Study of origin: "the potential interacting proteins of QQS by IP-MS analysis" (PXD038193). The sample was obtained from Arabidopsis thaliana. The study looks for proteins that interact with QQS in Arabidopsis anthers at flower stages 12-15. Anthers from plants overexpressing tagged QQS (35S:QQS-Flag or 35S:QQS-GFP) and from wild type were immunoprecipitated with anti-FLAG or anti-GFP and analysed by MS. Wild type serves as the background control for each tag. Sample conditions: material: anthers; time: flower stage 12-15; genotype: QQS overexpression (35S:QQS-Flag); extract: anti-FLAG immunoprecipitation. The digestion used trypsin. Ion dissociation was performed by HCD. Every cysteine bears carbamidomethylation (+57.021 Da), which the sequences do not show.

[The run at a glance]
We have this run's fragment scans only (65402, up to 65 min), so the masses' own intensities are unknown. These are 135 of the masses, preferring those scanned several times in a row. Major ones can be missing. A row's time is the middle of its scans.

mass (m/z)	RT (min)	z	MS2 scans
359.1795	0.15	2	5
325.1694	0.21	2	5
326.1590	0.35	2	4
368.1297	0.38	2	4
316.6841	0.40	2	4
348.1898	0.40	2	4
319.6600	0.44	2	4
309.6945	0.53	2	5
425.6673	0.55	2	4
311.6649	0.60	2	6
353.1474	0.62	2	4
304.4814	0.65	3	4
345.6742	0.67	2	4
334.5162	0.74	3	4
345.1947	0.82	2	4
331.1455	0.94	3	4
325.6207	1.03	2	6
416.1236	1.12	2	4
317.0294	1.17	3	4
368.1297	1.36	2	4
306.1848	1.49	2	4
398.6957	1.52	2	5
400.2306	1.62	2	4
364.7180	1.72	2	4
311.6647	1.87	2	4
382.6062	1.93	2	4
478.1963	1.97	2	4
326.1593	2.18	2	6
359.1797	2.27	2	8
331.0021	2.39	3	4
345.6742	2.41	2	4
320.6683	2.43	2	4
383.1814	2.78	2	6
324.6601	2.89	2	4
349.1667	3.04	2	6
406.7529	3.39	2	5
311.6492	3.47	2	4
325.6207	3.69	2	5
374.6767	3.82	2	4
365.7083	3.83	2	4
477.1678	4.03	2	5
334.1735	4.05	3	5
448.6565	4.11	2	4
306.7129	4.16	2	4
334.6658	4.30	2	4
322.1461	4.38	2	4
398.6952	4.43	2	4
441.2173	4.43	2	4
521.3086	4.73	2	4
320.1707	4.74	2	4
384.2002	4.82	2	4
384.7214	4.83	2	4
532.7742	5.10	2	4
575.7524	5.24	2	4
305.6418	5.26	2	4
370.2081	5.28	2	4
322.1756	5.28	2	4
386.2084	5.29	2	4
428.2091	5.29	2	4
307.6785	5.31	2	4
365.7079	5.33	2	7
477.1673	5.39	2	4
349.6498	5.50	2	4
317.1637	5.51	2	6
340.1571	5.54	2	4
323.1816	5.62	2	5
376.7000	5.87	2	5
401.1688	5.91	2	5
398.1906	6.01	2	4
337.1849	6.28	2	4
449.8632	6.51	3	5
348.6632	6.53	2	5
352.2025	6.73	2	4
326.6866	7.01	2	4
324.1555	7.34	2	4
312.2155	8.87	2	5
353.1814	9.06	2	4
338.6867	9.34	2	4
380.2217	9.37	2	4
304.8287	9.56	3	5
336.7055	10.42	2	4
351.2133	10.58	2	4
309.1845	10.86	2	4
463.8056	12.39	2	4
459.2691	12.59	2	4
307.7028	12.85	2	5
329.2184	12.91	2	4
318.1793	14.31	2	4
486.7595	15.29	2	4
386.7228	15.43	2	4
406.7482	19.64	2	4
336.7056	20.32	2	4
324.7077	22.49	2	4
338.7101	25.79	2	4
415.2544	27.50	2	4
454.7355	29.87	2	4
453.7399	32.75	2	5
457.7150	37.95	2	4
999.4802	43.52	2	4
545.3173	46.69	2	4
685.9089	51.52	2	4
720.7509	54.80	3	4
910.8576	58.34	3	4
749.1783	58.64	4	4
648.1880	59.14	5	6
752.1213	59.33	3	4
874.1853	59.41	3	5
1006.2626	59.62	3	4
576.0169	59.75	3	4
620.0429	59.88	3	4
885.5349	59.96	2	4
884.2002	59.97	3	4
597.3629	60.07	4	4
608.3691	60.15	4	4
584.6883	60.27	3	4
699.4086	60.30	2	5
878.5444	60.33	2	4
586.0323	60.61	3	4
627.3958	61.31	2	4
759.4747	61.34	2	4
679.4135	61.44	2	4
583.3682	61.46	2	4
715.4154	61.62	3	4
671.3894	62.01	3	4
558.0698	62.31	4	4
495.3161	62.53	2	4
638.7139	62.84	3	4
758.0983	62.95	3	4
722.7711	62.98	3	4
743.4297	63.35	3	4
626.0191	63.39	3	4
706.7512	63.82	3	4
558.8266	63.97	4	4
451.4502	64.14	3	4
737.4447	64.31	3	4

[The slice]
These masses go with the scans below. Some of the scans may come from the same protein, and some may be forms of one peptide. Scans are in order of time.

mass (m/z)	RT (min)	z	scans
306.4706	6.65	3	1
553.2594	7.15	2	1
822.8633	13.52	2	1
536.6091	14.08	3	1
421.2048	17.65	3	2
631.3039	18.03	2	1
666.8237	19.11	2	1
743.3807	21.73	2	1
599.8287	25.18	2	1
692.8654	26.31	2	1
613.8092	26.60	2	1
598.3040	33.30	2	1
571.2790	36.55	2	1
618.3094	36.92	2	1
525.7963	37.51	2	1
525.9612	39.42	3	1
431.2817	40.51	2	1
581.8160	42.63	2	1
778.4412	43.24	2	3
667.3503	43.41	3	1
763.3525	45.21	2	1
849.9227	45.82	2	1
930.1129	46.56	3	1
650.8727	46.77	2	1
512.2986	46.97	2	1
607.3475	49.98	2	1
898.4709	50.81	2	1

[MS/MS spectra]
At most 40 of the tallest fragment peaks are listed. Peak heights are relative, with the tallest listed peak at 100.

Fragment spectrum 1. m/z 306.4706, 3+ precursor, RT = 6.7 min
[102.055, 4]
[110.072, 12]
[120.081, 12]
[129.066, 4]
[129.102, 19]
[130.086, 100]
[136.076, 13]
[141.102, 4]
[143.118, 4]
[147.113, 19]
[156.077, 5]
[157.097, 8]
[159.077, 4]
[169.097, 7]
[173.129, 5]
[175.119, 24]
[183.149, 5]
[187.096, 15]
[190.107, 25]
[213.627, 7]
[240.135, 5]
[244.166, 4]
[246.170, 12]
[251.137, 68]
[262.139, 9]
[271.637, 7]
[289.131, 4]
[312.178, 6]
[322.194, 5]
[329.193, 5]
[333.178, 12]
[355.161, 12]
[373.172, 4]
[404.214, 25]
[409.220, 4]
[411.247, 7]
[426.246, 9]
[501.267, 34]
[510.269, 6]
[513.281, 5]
Hits: {"CCDVHVK": "low, 60%"}
Protein: Cysteine and histidine-rich domain-containing protein RAR1 (RAR1, Q9SE33), if the peptide is right
Fragment ions:
imm. H	110.072
y1-H2O	129.102
y1-NH3	130.086
y1	147.113

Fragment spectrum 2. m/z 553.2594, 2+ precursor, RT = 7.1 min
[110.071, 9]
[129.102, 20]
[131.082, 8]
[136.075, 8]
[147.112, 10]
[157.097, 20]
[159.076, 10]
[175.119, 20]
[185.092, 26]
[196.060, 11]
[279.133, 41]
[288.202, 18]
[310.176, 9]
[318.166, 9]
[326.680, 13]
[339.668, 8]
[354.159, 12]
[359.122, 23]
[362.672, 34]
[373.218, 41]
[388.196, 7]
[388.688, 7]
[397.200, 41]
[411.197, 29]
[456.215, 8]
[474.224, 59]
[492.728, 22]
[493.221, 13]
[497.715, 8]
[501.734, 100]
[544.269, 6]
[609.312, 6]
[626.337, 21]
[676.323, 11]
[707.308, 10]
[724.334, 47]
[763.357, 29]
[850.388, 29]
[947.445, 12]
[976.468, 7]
Hits: {"ASPSSTSDPTR": "very high, 99%"}
Protein: hypothetical protein (At5g48370, A0A7G2FJ24)
Fragment ions:
a2	131.082
b2	159.076
y1	175.119
y5-H2O^2+	279.133
y3	373.218
y9^2+	474.224
y6	676.323
y7	763.357
y8	850.388
y9	947.445

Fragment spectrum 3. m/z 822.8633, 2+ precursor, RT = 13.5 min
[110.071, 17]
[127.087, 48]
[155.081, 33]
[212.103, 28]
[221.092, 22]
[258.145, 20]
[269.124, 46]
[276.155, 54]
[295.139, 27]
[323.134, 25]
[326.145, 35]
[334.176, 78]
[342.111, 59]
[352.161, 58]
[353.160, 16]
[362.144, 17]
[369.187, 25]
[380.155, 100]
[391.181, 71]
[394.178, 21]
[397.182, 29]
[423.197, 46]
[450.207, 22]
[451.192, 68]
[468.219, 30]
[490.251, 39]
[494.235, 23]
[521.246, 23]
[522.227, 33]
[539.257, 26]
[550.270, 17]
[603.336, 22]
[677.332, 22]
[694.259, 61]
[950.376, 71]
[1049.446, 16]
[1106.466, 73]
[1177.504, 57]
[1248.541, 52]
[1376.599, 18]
Hits: {"GPNGAAAGVGAQHSQCY": "very high, 99%"}
Protein: Pyruvate dehydrogenase E1 component subunit beta-1, mitochondrial (PDH2, Q38799)
Fragment ions:
imm. H	110.071
a2	127.087
b2	155.081
int PN	212.103
b3	269.124
b4	326.145
y2	342.111
a5	369.187
b5-NH3	380.155
b5	397.182
b6-H2O	450.207
b6-NH3	451.192
b6	468.219
b7-H2O	521.246
b7-NH3	522.227
b7	539.257
b9-H2O	677.332
y5	694.259
y8	950.376
y9	1049.446
y10	1106.466
y11	1177.504
y12	1248.541
y14	1376.599

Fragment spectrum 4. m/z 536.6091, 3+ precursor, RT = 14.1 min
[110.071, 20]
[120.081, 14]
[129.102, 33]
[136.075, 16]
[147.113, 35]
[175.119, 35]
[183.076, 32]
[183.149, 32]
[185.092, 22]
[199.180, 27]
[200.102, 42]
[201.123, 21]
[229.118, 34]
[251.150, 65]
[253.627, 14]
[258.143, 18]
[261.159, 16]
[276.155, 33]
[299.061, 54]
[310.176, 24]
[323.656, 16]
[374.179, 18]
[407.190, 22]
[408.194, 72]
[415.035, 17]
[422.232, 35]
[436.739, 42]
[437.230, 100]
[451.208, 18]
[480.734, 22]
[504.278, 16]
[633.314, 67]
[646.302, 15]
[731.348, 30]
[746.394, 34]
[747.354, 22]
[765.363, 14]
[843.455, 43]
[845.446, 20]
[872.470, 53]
Hits: unassigned

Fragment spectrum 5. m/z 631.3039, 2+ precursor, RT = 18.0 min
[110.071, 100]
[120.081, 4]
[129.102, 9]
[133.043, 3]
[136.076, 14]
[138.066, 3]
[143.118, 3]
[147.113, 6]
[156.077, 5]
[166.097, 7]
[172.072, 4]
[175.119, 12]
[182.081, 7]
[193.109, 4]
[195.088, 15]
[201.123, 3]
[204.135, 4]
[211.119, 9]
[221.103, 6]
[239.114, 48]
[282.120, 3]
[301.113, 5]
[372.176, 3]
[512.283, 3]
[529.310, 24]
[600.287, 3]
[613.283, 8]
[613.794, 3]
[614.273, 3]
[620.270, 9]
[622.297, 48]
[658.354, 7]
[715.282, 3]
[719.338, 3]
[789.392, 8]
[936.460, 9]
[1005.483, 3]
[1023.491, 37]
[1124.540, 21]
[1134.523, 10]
Hits: {"HTSFMEPAVSR": "very high, 99%"}
Protein: hypothetical protein (AN1_LOCUS9423, A0A5S9X2M9)
Fragment ions:
imm. H	110.071
imm. F	120.081
y1	175.119
a2	211.119
b2-H2O	221.103
b2	239.114
y5-NH3	512.283
y5	529.310
precursor-H2O^2+	622.297
y6	658.354
b6-H2O	715.282
y7	789.392
y8	936.460
y9-H2O	1005.483
y9	1023.491
y10	1124.540

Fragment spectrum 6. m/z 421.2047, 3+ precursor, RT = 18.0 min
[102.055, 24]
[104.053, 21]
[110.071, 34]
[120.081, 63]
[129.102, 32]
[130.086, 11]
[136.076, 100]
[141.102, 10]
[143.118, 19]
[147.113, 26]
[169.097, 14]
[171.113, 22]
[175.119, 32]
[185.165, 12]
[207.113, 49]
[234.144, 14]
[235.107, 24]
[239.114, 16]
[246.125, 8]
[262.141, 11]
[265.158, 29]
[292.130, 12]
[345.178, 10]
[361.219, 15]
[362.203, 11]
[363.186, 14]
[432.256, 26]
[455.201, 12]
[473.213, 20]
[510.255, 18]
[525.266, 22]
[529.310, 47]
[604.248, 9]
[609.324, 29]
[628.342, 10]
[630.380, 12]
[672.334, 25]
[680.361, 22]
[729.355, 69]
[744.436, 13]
Same neutral mass as scan 5, in a different charge state and at about the same time. Shared peaks include that scan's b2, y1 and y5.
Hits: {"HTSFMEPAVSR": "very high, 99%"}
Protein: hypothetical protein (AN1_LOCUS9423, A0A5S9X2M9)
Fragment ions:
imm. E	102.055
imm. M	104.053
imm. H	110.071
imm. F	120.081
y1	175.119
b2	239.114
y5^2+	265.158
y3	361.219
y4	432.256
b4-H2O	455.201
b4	473.213
y5	529.310
b5	604.248

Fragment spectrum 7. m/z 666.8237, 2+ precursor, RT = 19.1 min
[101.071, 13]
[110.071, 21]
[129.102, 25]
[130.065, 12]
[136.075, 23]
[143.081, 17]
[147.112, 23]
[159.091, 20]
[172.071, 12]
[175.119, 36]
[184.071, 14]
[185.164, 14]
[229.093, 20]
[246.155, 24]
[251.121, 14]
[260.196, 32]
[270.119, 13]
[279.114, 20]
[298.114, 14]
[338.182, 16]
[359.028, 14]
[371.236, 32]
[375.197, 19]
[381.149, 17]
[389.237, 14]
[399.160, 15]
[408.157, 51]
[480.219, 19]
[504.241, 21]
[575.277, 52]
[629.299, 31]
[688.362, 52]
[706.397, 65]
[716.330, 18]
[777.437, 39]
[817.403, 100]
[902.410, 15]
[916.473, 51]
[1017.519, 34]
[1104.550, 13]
Hits: {"GGGGSTVELAEEAR": "very high, 99%"}
Protein: Phenylalanine ammonia-lyase 4 (PAL4, Q9SS45)
Fragment ions:
b3	172.071
y1	175.119
b4	229.093
y2	246.155
b5-H2O	298.114
y3	375.197
b6-H2O	399.160
y4	504.241
y5	575.277
y13-H2O^2+	629.299
y6	688.362
y7	817.403
y8	916.473
y9	1017.519
y10	1104.550

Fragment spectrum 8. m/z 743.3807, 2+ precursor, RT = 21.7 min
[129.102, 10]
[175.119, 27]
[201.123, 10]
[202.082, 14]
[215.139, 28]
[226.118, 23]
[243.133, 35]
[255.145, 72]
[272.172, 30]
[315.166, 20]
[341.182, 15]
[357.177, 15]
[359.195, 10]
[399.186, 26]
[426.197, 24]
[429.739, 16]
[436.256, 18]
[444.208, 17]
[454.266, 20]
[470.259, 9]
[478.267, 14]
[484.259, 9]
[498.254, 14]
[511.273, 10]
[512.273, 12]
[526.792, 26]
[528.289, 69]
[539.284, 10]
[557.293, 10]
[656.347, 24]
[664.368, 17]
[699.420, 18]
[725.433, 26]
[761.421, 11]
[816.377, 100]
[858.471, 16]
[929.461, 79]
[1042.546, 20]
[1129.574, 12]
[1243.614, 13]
Hits: {"LENSLICQPQQR": "very high, 99%"}
Protein: hypothetical protein (At5g48370, A0A7G2FJ24)
Fragment ions:
y1	175.119
int SL	201.123
int NS	202.082
a2	215.139
int QP	226.118
b2	243.133
int NSL	315.166
b3	357.177
b4-H2O	426.197
b4	444.208
y4	528.289
b5-H2O	539.284
b5	557.293
y5	656.347
y6	816.377
y7	929.461
y8	1042.546
y9	1129.574
y10	1243.614

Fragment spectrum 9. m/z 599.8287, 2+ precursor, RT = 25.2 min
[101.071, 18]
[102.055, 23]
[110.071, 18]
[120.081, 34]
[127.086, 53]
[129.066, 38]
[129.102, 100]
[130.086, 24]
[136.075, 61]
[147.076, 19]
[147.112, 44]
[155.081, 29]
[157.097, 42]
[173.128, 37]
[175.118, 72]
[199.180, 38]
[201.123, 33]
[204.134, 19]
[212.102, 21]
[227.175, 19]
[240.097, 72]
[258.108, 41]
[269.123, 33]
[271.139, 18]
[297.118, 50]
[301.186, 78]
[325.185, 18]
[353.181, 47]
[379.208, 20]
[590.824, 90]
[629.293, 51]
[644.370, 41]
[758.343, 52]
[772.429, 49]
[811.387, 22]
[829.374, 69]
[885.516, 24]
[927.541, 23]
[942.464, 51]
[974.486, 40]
Hits: {"QGGALQNELIR": "high, 90%"}
Protein: Phenylalanine ammonia-lyase 4 (PAL4, Q9SS45)
Fragment ions:
a1	101.071
imm. E	102.055
y1	175.118
b4-NH3	297.118
precursor-H2O^2+	590.824
y5	644.370
y6	772.429
y7	885.516

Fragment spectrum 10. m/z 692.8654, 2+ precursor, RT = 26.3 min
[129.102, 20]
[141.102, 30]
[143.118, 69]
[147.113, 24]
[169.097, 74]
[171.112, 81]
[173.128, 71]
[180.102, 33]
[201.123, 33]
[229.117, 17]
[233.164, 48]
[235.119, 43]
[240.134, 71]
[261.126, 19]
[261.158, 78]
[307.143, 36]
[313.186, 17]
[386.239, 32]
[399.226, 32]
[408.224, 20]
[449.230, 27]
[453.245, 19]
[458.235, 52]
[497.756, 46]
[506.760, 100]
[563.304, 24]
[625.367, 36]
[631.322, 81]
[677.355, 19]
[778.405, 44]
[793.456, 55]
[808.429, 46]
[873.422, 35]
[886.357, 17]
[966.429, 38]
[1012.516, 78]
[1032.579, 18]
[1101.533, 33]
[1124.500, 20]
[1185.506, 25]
Hits: {"AVIDINQPQVCK": "very high, 99%"}
Protein: Cysteine and histidine-rich domain-containing protein RAR1 (RAR1, Q9SE33)
Fragment ions:
y1-H2O	129.102
a2	143.118
y1	147.113
b2	171.112
y2	307.143
b4	399.226
int INQP	453.245
y5	631.322
y7	873.422
y9	1101.533

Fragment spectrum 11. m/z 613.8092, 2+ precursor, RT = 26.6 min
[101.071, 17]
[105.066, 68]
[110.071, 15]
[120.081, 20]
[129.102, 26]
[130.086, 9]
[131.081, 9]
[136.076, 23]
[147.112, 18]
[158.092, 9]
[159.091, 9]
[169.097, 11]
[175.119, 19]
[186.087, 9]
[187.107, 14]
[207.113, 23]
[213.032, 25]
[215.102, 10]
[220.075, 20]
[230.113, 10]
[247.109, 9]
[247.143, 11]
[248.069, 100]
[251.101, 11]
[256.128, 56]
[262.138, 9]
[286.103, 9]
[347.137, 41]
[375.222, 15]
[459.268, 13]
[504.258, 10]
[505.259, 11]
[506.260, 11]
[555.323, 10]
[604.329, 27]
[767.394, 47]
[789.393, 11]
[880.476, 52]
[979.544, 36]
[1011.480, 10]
Hits: {"SCVLYTQLDK": "very high, 99%"}
Protein: hypothetical protein (At5g48370, A0A7G2FJ24)
Fragment ions:
imm. Q	101.071
y1-H2O	129.102
y1-NH3	130.086
imm. Y	136.076
y1	147.112
a2	220.075
int TQ	230.113
b2	248.069
y2	262.138
b3	347.137
y3	375.222
int LYTQ	506.260
y5	604.329
y6	767.394
y7	880.476
y8	979.544

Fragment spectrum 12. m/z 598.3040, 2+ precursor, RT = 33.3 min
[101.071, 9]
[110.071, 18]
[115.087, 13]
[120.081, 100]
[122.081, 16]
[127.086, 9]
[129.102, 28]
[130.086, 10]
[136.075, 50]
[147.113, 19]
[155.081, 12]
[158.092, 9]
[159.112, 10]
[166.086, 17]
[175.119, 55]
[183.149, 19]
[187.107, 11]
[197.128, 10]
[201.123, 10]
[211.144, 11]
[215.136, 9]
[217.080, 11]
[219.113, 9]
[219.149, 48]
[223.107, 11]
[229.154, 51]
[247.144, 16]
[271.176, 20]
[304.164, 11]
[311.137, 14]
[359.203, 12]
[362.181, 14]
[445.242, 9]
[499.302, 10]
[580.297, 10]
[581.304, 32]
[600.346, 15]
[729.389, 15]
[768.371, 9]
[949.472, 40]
Hits: {"VFGYETPNLR": "high, 90%"}
Protein: Dienelactone hydrolase domain-containing protein (AXX17_At3g25100, A0A178VJ10)
Fragment ions:
imm. F	120.081
imm. Y	136.075
y1-NH3	158.092
y1	175.119
a2	219.149
b2	247.144
y2-NH3	271.176
b3	304.164
y4	499.302
y5	600.346
y6	729.389
y8	949.472

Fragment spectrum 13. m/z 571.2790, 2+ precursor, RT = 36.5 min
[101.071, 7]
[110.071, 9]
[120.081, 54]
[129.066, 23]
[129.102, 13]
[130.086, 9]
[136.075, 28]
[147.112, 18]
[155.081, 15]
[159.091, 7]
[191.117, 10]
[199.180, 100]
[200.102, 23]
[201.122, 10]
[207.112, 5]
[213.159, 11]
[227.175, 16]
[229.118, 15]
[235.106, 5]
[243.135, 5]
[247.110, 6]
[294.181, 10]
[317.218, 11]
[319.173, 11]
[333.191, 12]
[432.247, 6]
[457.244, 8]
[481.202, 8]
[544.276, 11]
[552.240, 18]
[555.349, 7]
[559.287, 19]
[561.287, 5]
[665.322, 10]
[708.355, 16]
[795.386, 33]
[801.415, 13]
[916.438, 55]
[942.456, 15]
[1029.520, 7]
Hits: {"AGAFSFEDGLK": "very high, 99%"}
Protein: hypothetical protein (AN1_LOCUS9423, A0A5S9X2M9)
Fragment ions:
a2	101.071
imm. F	120.081
b2	129.066
y1-H2O	129.102
y1-NH3	130.086
y1	147.112
b3	200.102
y3	317.218
y4	432.247
y5	561.287
y6	708.355
y7	795.386
y8	942.456

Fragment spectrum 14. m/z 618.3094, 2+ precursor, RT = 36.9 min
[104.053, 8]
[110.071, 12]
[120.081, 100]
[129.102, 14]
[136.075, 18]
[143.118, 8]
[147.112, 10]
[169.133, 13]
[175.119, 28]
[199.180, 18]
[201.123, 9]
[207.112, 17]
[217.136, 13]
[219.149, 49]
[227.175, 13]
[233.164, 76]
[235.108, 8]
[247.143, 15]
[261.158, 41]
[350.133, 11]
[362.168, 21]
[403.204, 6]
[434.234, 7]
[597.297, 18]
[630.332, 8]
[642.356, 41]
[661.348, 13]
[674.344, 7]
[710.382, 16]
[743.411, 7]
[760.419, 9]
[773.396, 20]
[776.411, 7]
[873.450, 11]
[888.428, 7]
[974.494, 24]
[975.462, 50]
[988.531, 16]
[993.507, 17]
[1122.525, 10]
Hits: {"IFSDMPALADR": "very high, 99%"}
Protein: hypothetical protein (At5g48370, A0A7G2FJ24)
Fragment ions:
imm. M	104.053
imm. F	120.081
y1	175.119
int FS-CO	207.112
a2	233.164
int FS	235.108
b2	261.158
int FSD	350.133
y6	642.356
y7	773.396
y8	888.428
y9	975.462
y10	1122.525

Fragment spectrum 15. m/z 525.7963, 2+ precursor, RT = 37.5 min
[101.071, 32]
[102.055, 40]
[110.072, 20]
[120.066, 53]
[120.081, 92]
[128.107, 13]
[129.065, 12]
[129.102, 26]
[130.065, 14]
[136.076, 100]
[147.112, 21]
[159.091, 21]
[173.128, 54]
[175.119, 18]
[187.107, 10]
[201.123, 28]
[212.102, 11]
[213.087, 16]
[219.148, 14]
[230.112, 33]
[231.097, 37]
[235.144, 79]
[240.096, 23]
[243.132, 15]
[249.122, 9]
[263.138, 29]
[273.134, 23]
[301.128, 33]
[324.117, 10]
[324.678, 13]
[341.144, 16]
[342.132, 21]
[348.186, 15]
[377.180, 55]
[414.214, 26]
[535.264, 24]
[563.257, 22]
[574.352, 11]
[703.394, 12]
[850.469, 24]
Hits: {"VTFELLSNK": "very high, 99%"}
Protein: Alpha-galactosidase 2 (AGAL2, Q8RX86)
Fragment ions:
imm. E	102.055
imm. F	120.081
y1-H2O	129.102
y1	147.112
a2	173.128
b2	201.123
b3	348.186
y5	574.352
b6	703.394
y7	850.469

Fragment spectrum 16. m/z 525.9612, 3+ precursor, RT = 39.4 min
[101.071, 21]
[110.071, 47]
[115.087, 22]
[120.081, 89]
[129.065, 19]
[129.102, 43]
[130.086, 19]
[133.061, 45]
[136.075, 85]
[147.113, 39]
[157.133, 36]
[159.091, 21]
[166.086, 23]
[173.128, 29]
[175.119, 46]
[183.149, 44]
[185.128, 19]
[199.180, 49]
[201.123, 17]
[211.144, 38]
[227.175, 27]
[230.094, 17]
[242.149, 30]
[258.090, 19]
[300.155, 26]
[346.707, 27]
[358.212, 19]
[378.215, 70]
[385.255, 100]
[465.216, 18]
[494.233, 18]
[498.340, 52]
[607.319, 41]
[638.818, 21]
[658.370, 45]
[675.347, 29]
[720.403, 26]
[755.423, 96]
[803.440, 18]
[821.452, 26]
Hits: {"LLNHEITPCLPLR": "very high, 99%"}
Protein: Phenylalanine ammonia-lyase 4 (PAL4, Q9SS45)
Fragment ions:
imm. H	110.071
y1	175.119
int LP-CO	183.149
a2	199.180
int LP	211.144
b2	227.175
int PC-CO	230.094
int PC	258.090
y6^2+	378.215
y3	385.255
int LNHE	494.233
y4	498.340
b5	607.319
y5	658.370
y11^2+	675.347
b6	720.403
y6	755.423
b7-H2O	803.440
b7	821.452

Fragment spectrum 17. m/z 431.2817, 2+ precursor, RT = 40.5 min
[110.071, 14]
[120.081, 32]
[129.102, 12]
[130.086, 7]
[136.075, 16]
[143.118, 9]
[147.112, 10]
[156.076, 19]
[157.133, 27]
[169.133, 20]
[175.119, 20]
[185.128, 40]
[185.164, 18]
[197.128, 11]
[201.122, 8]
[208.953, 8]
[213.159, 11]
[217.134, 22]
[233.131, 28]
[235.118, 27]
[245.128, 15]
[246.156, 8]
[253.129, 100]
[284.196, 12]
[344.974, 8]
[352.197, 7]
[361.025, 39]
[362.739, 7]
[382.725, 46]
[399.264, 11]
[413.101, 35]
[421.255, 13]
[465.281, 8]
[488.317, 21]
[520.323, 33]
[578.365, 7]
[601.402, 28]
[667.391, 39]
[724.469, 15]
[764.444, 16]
Hits: {"LAVLLVPH": "very high, 99%"}
Protein: Dienelactone hydrolase domain-containing protein (AXX17_At3g25100, A0A178VJ10)
Fragment ions:
imm. H	110.071
y1	156.076
a2	157.133
b2	185.128
y2-H2O	235.118
y2	253.129
b3	284.196
y3	352.197
y4	465.281
y5	578.365

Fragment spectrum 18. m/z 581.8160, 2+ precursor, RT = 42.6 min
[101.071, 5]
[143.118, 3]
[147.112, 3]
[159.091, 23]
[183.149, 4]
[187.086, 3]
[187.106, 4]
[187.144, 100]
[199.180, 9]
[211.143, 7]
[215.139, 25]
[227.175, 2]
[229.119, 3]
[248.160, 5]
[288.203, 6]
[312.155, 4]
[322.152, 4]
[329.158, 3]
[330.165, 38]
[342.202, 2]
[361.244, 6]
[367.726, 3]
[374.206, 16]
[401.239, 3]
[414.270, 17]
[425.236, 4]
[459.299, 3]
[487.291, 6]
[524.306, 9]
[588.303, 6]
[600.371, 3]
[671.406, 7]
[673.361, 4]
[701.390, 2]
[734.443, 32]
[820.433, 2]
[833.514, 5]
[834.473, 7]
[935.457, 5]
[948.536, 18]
Hits: {"AAWYASVPGLK": "high, 85%"}
Protein: Pyruvate dehydrogenase E1 component subunit beta-1, mitochondrial (PDH2, Q38799)
Fragment ions:
y1	147.112
imm. W	159.091
b3	329.158
y4	414.270
y6	600.371
y7	671.406
y8	834.473

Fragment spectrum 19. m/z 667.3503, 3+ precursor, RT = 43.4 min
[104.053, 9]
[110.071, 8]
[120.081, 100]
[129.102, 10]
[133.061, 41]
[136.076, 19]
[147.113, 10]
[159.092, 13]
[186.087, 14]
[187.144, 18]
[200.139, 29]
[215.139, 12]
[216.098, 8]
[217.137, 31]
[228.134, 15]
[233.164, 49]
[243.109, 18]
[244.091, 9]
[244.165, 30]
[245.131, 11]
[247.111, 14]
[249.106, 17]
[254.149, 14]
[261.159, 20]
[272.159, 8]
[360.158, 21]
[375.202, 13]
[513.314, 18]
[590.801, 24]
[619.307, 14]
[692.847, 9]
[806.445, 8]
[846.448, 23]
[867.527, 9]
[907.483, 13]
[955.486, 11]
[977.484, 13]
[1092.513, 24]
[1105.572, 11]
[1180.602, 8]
Hits: {"FLNAGIFGPGAGDTSHTLPK": "high, 90%"}
Protein: Phenylalanine ammonia-lyase 4 (PAL4, Q9SS45)
Fragment ions:
imm. H	110.071
imm. F	120.081
y1-H2O	129.102
y1	147.113
int GAG	186.087
a2	233.164
int NAG	243.109
int AGD	244.091
y2	244.165
b2	261.159
b3	375.202
y12^2+	590.801
y13^2+	619.307
y14^2+	692.847
y9	955.486
y12	1180.602

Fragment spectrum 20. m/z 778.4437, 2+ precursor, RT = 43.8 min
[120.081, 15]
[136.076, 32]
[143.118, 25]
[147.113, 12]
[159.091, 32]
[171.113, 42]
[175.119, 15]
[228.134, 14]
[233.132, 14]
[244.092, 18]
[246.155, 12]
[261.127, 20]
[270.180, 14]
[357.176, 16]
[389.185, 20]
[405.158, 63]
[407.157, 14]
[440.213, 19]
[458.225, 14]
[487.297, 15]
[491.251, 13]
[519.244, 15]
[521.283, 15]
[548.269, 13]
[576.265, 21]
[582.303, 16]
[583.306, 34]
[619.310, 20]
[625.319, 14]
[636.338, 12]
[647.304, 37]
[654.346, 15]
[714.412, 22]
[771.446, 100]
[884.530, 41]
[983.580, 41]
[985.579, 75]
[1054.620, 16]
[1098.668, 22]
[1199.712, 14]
Hits: {"LGGETLTIGQVAAVAR": "very high, 99%"}
Protein: Phenylalanine ammonia-lyase 4 (PAL4, Q9SS45)
Fragment ions:
a2	143.118
b2	171.113
y1	175.119
b3	228.134
int GGE	244.092
y2	246.155
b4	357.176
b5-H2O	440.213
b5	458.225
y5	487.297
b7-H2O	654.346
y8	771.446
y9	884.530
y10	985.579
y11	1098.668
y12	1199.712

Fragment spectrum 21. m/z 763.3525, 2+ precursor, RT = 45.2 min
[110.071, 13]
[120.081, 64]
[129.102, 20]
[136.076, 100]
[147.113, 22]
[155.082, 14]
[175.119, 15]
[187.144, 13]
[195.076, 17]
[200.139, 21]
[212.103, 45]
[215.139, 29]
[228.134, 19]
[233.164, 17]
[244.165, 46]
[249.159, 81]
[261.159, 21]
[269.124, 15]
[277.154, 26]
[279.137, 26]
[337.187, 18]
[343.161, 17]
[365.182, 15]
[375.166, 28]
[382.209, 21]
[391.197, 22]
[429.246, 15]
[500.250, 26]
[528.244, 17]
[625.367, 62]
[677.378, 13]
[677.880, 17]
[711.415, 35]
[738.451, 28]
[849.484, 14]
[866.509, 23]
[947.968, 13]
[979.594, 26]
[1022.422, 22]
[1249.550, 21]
Hits: {"YINIDDCWGELK": "high, 90%"}
Protein: Alpha-galactosidase 2 (AGAL2, Q8RX86)
Fragment ions:
y1-H2O	129.102
imm. Y	136.076
y1	147.113
a2	249.159
b2	277.154
int NID	343.161
b3	391.197
y8	1022.422
y10	1249.550
Probably co-isolated: LGPNYLQLPVNAPK [z=2] - y2 244.165, b4 382.209, y4 429.246, y6 625.367, y7 738.451, y8 866.509, y9 979.594

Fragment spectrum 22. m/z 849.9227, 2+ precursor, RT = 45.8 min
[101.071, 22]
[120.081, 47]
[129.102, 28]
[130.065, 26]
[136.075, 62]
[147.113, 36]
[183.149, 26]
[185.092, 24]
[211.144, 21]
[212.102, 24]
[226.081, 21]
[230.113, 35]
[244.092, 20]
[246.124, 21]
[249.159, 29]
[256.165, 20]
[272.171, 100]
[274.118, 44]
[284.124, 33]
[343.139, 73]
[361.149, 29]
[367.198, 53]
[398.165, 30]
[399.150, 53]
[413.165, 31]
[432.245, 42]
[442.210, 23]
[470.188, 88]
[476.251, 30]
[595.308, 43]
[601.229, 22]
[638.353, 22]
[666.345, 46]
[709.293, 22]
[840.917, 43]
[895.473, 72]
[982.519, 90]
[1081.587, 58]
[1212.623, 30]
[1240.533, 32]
Hits: {"QTADAMVSSGLSAIGYK": "very high, 99%"}
Protein: Alpha-galactosidase 2 (AGAL2, Q8RX86)
Fragment ions:
a1	101.071
y1-H2O	129.102
imm. Y	136.075
y1	147.113
b2-H2O	212.102
b2	230.113
b3-NH3	284.124
y3	367.198
b4-H2O	398.165
b4-NH3	399.150
b5-NH3	470.188
b6-NH3	601.229
y6	638.353
precursor-H2O^2+	840.917
y10	982.519
y11	1081.587
y12	1212.623

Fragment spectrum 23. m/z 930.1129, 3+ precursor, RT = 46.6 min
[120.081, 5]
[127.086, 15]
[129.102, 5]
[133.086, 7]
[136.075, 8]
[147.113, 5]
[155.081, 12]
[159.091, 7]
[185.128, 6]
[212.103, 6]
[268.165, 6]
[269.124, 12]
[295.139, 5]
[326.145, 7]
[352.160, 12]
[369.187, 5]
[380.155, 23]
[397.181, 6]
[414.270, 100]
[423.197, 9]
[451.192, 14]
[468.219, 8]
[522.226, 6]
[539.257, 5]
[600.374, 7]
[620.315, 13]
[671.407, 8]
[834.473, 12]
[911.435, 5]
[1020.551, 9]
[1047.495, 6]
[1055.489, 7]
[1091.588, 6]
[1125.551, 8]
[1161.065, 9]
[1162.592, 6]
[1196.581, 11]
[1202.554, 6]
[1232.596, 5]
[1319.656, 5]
Against scan 3, this peptide measures about 1143.60 Da heavier. Shared peaks include scan 3's b2, b3, b4, b5, b6 and b7.
Hits: {"GPNGAAAGVGAQHSQCYAAWYASVPGLK": "very high, 99%"}
Protein: Pyruvate dehydrogenase E1 component subunit beta-1, mitochondrial (PDH2, Q38799)
Fragment ions:
a2	127.086
y1-H2O	129.102
imm. Y	136.075
y1	147.113
b2	155.081
imm. W	159.091
int PN	212.103
int PGL	268.165
b3	269.124
b4	326.145
a5	369.187
b5-NH3	380.155
b5	397.181
y4	414.270
b6-NH3	451.192
b6	468.219
b7-NH3	522.226
b7	539.257
y6	600.374
y7	671.407
y8	834.473
y9	1020.551
y19^2+	1047.495
y10	1091.588
y22^2+	1161.065
y23^2+	1196.581

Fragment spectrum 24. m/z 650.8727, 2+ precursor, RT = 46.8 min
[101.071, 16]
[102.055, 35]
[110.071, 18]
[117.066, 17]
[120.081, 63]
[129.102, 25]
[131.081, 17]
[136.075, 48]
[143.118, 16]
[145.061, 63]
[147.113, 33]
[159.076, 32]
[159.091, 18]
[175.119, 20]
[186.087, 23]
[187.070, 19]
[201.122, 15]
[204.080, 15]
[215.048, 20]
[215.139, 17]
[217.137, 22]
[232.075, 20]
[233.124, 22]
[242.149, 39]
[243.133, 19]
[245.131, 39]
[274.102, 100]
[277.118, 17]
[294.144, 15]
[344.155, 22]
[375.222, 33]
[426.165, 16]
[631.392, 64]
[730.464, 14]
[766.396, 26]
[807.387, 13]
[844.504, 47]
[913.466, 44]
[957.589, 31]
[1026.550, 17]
Hits: {"SAGQINVPIVFR": "very high, 99%"}
Protein: Pyruvate dehydrogenase E1 component subunit beta-1, mitochondrial (PDH2, Q38799)
Fragment ions:
imm. Q	101.071
imm. F	120.081
a2	131.081
b2	159.076
y1	175.119
b4	344.155
y5	631.392
y6	730.464
y7	844.504
y8	957.589

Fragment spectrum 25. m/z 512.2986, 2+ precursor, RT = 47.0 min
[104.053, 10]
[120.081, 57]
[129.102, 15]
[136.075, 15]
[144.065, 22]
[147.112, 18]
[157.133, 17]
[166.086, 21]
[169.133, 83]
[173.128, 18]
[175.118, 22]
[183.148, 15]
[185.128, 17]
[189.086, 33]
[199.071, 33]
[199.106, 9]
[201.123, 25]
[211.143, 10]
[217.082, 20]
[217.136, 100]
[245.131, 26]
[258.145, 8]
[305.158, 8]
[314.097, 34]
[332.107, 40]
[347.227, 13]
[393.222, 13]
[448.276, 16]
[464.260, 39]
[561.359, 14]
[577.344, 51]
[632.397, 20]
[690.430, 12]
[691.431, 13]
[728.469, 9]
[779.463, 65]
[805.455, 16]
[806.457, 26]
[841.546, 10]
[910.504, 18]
Hits: {"IMFALTSIK": "very high, 99%"}
Protein: Small ribosomal subunit protein uS13z/uS13y/uS13x (RPS18A, P34788)
Fragment ions:
imm. M	104.053
imm. F	120.081
y1-H2O	129.102
y1	147.112
a2	217.136
b2	245.131
y3	347.227
y4	448.276
y5	561.359
y6	632.397
y7	779.463
y8	910.504

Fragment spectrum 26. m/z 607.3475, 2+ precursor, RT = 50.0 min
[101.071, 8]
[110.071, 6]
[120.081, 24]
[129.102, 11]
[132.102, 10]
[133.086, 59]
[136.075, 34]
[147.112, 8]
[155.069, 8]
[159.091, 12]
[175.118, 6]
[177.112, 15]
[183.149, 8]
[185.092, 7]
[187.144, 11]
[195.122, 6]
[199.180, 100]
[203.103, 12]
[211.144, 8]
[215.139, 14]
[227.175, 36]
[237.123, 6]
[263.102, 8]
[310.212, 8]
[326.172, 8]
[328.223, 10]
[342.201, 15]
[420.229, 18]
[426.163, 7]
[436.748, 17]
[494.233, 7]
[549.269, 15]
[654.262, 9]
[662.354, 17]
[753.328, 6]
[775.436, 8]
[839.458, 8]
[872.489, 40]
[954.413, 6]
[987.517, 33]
Hits: {"LIDPLLECLK": "very high, 99%"}
Protein: Phenylalanine ammonia-lyase 4 (PAL4, Q9SS45)
Fragment ions:
y1-H2O	129.102
y1	147.112
int PL-CO	183.149
a2	199.180
int PL	211.144
b2	227.175
int IDP	326.172
b3	342.201
y3	420.229
y7^2+	436.748
y4	549.269
y5	662.354
y6	775.436
y7	872.489
y8	987.517

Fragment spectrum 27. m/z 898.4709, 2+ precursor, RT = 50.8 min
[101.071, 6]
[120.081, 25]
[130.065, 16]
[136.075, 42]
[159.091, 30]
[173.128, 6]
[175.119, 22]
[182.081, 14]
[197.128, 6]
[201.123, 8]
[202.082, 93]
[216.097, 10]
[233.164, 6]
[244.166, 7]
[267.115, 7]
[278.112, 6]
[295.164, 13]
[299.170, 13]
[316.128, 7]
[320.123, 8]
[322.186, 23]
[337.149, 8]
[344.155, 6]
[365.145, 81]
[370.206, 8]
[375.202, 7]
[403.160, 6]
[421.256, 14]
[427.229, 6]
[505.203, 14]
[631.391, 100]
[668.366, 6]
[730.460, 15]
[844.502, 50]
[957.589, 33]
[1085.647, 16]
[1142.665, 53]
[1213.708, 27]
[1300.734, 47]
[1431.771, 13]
Relative to scan 24, the neutral mass is about 495.20 Da heavier. Recurring here: that scan's y1, y5, y6, y7 and y8.
Hits: {"SNYMSAGQINVPIVFR": "high, 90%"}
Protein: Pyruvate dehydrogenase E1 component subunit beta-1, mitochondrial (PDH2, Q38799)
Fragment ions:
imm. Q	101.071
imm. F	120.081
imm. Y	136.075
y1	175.119
int VP	197.128
b2	202.082
int SAG	216.097
int NY	278.112
int GQI	299.170
y2	322.186
a3	337.149
int SAGQ	344.155
b3	365.145
int AGQI	370.206
y3	421.256
y5	631.391
y6	730.460
y7	844.502
y8	957.589
y9	1085.647
y10	1142.665
y11	1213.708
y12	1300.734
y13	1431.771

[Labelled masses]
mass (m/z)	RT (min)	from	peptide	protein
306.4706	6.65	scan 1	CCDVHVK (uncertain)	RAR1, if the peptide is right
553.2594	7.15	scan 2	ASPSSTSDPTR	hypothetical protein (A0A7G2FJ24)
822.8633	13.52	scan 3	GPNGAAAGVGAQHSQCY	PDH2
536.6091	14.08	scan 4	not assigned	-
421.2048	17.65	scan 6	HTSFMEPAVSR	hypothetical protein (A0A5S9X2M9)
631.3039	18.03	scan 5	HTSFMEPAVSR	hypothetical protein (A0A5S9X2M9)
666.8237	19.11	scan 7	GGGGSTVELAEEAR	PAL4
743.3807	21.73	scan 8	LENSLICQPQQR	hypothetical protein (A0A7G2FJ24)
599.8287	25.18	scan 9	QGGALQNELIR	PAL4
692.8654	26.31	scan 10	AVIDINQPQVCK	RAR1
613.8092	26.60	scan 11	SCVLYTQLDK	hypothetical protein (A0A7G2FJ24)
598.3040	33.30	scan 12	VFGYETPNLR	Dienelactone hydrolase domain-containing protein (A0A178VJ10)
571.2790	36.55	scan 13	AGAFSFEDGLK	hypothetical protein (A0A5S9X2M9)
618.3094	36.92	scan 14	IFSDMPALADR	hypothetical protein (A0A7G2FJ24)
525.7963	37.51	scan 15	VTFELLSNK	AGAL2
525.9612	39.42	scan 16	LLNHEITPCLPLR	PAL4
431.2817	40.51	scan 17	LAVLLVPH	Dienelactone hydrolase domain-containing protein (A0A178VJ10)
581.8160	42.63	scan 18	AAWYASVPGLK	PDH2
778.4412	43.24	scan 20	LGGETLTIGQVAAVAR	PAL4
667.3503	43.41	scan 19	FLNAGIFGPGAGDTSHTLPK	PAL4
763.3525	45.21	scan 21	YINIDDCWGELK	AGAL2
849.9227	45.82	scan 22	QTADAMVSSGLSAIGYK	AGAL2
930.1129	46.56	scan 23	GPNGAAAGVGAQHSQCYAAWYASVPGLK	PDH2
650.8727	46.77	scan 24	SAGQINVPIVFR	PDH2
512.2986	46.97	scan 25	IMFALTSIK	RPS18A
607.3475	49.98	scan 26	LIDPLLECLK	PAL4
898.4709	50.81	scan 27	SNYMSAGQINVPIVFR	PDH2

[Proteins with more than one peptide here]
- Scans 2, 8, 11 and 14: 4 peptides of hypothetical protein (At5g48370, A0A7G2FJ24). These scans cover residues 14-24, 260-270, 280-291 and 346-355 of its 438 residues.
- Scans 3, 18, 23, 24 and 27: 5 peptides of Pyruvate dehydrogenase E1 component subunit beta-1, mitochondrial (PDH2, Q38799). These scans cover residues 133-176 of its 363 residues.
- Scans 5, 6 and 13: 2 peptides of hypothetical protein (AN1_LOCUS9423, A0A5S9X2M9). These scans cover residues 192-202 and 295-305 of its 393 residues.
- Scans 7, 9, 16, 19, 20 and 26: 6 peptides of Phenylalanine ammonia-lyase 4 (PAL4, Q9SS45). These scans cover residues 49-78, 115-145, 177-189 and 688-697 of its 707 residues.
- Scans 12 and 17: 2 peptides of Dienelactone hydrolase domain-containing protein (AXX17_At3g25100, A0A178VJ10). These scans cover residues 40-57 of its 271 residues.
- Scans 15, 21 and 22: 3 peptides of Alpha-galactosidase 2 (AGAL2, Q8RX86). These scans cover residues 61-89 and 287-295 of its 396 residues.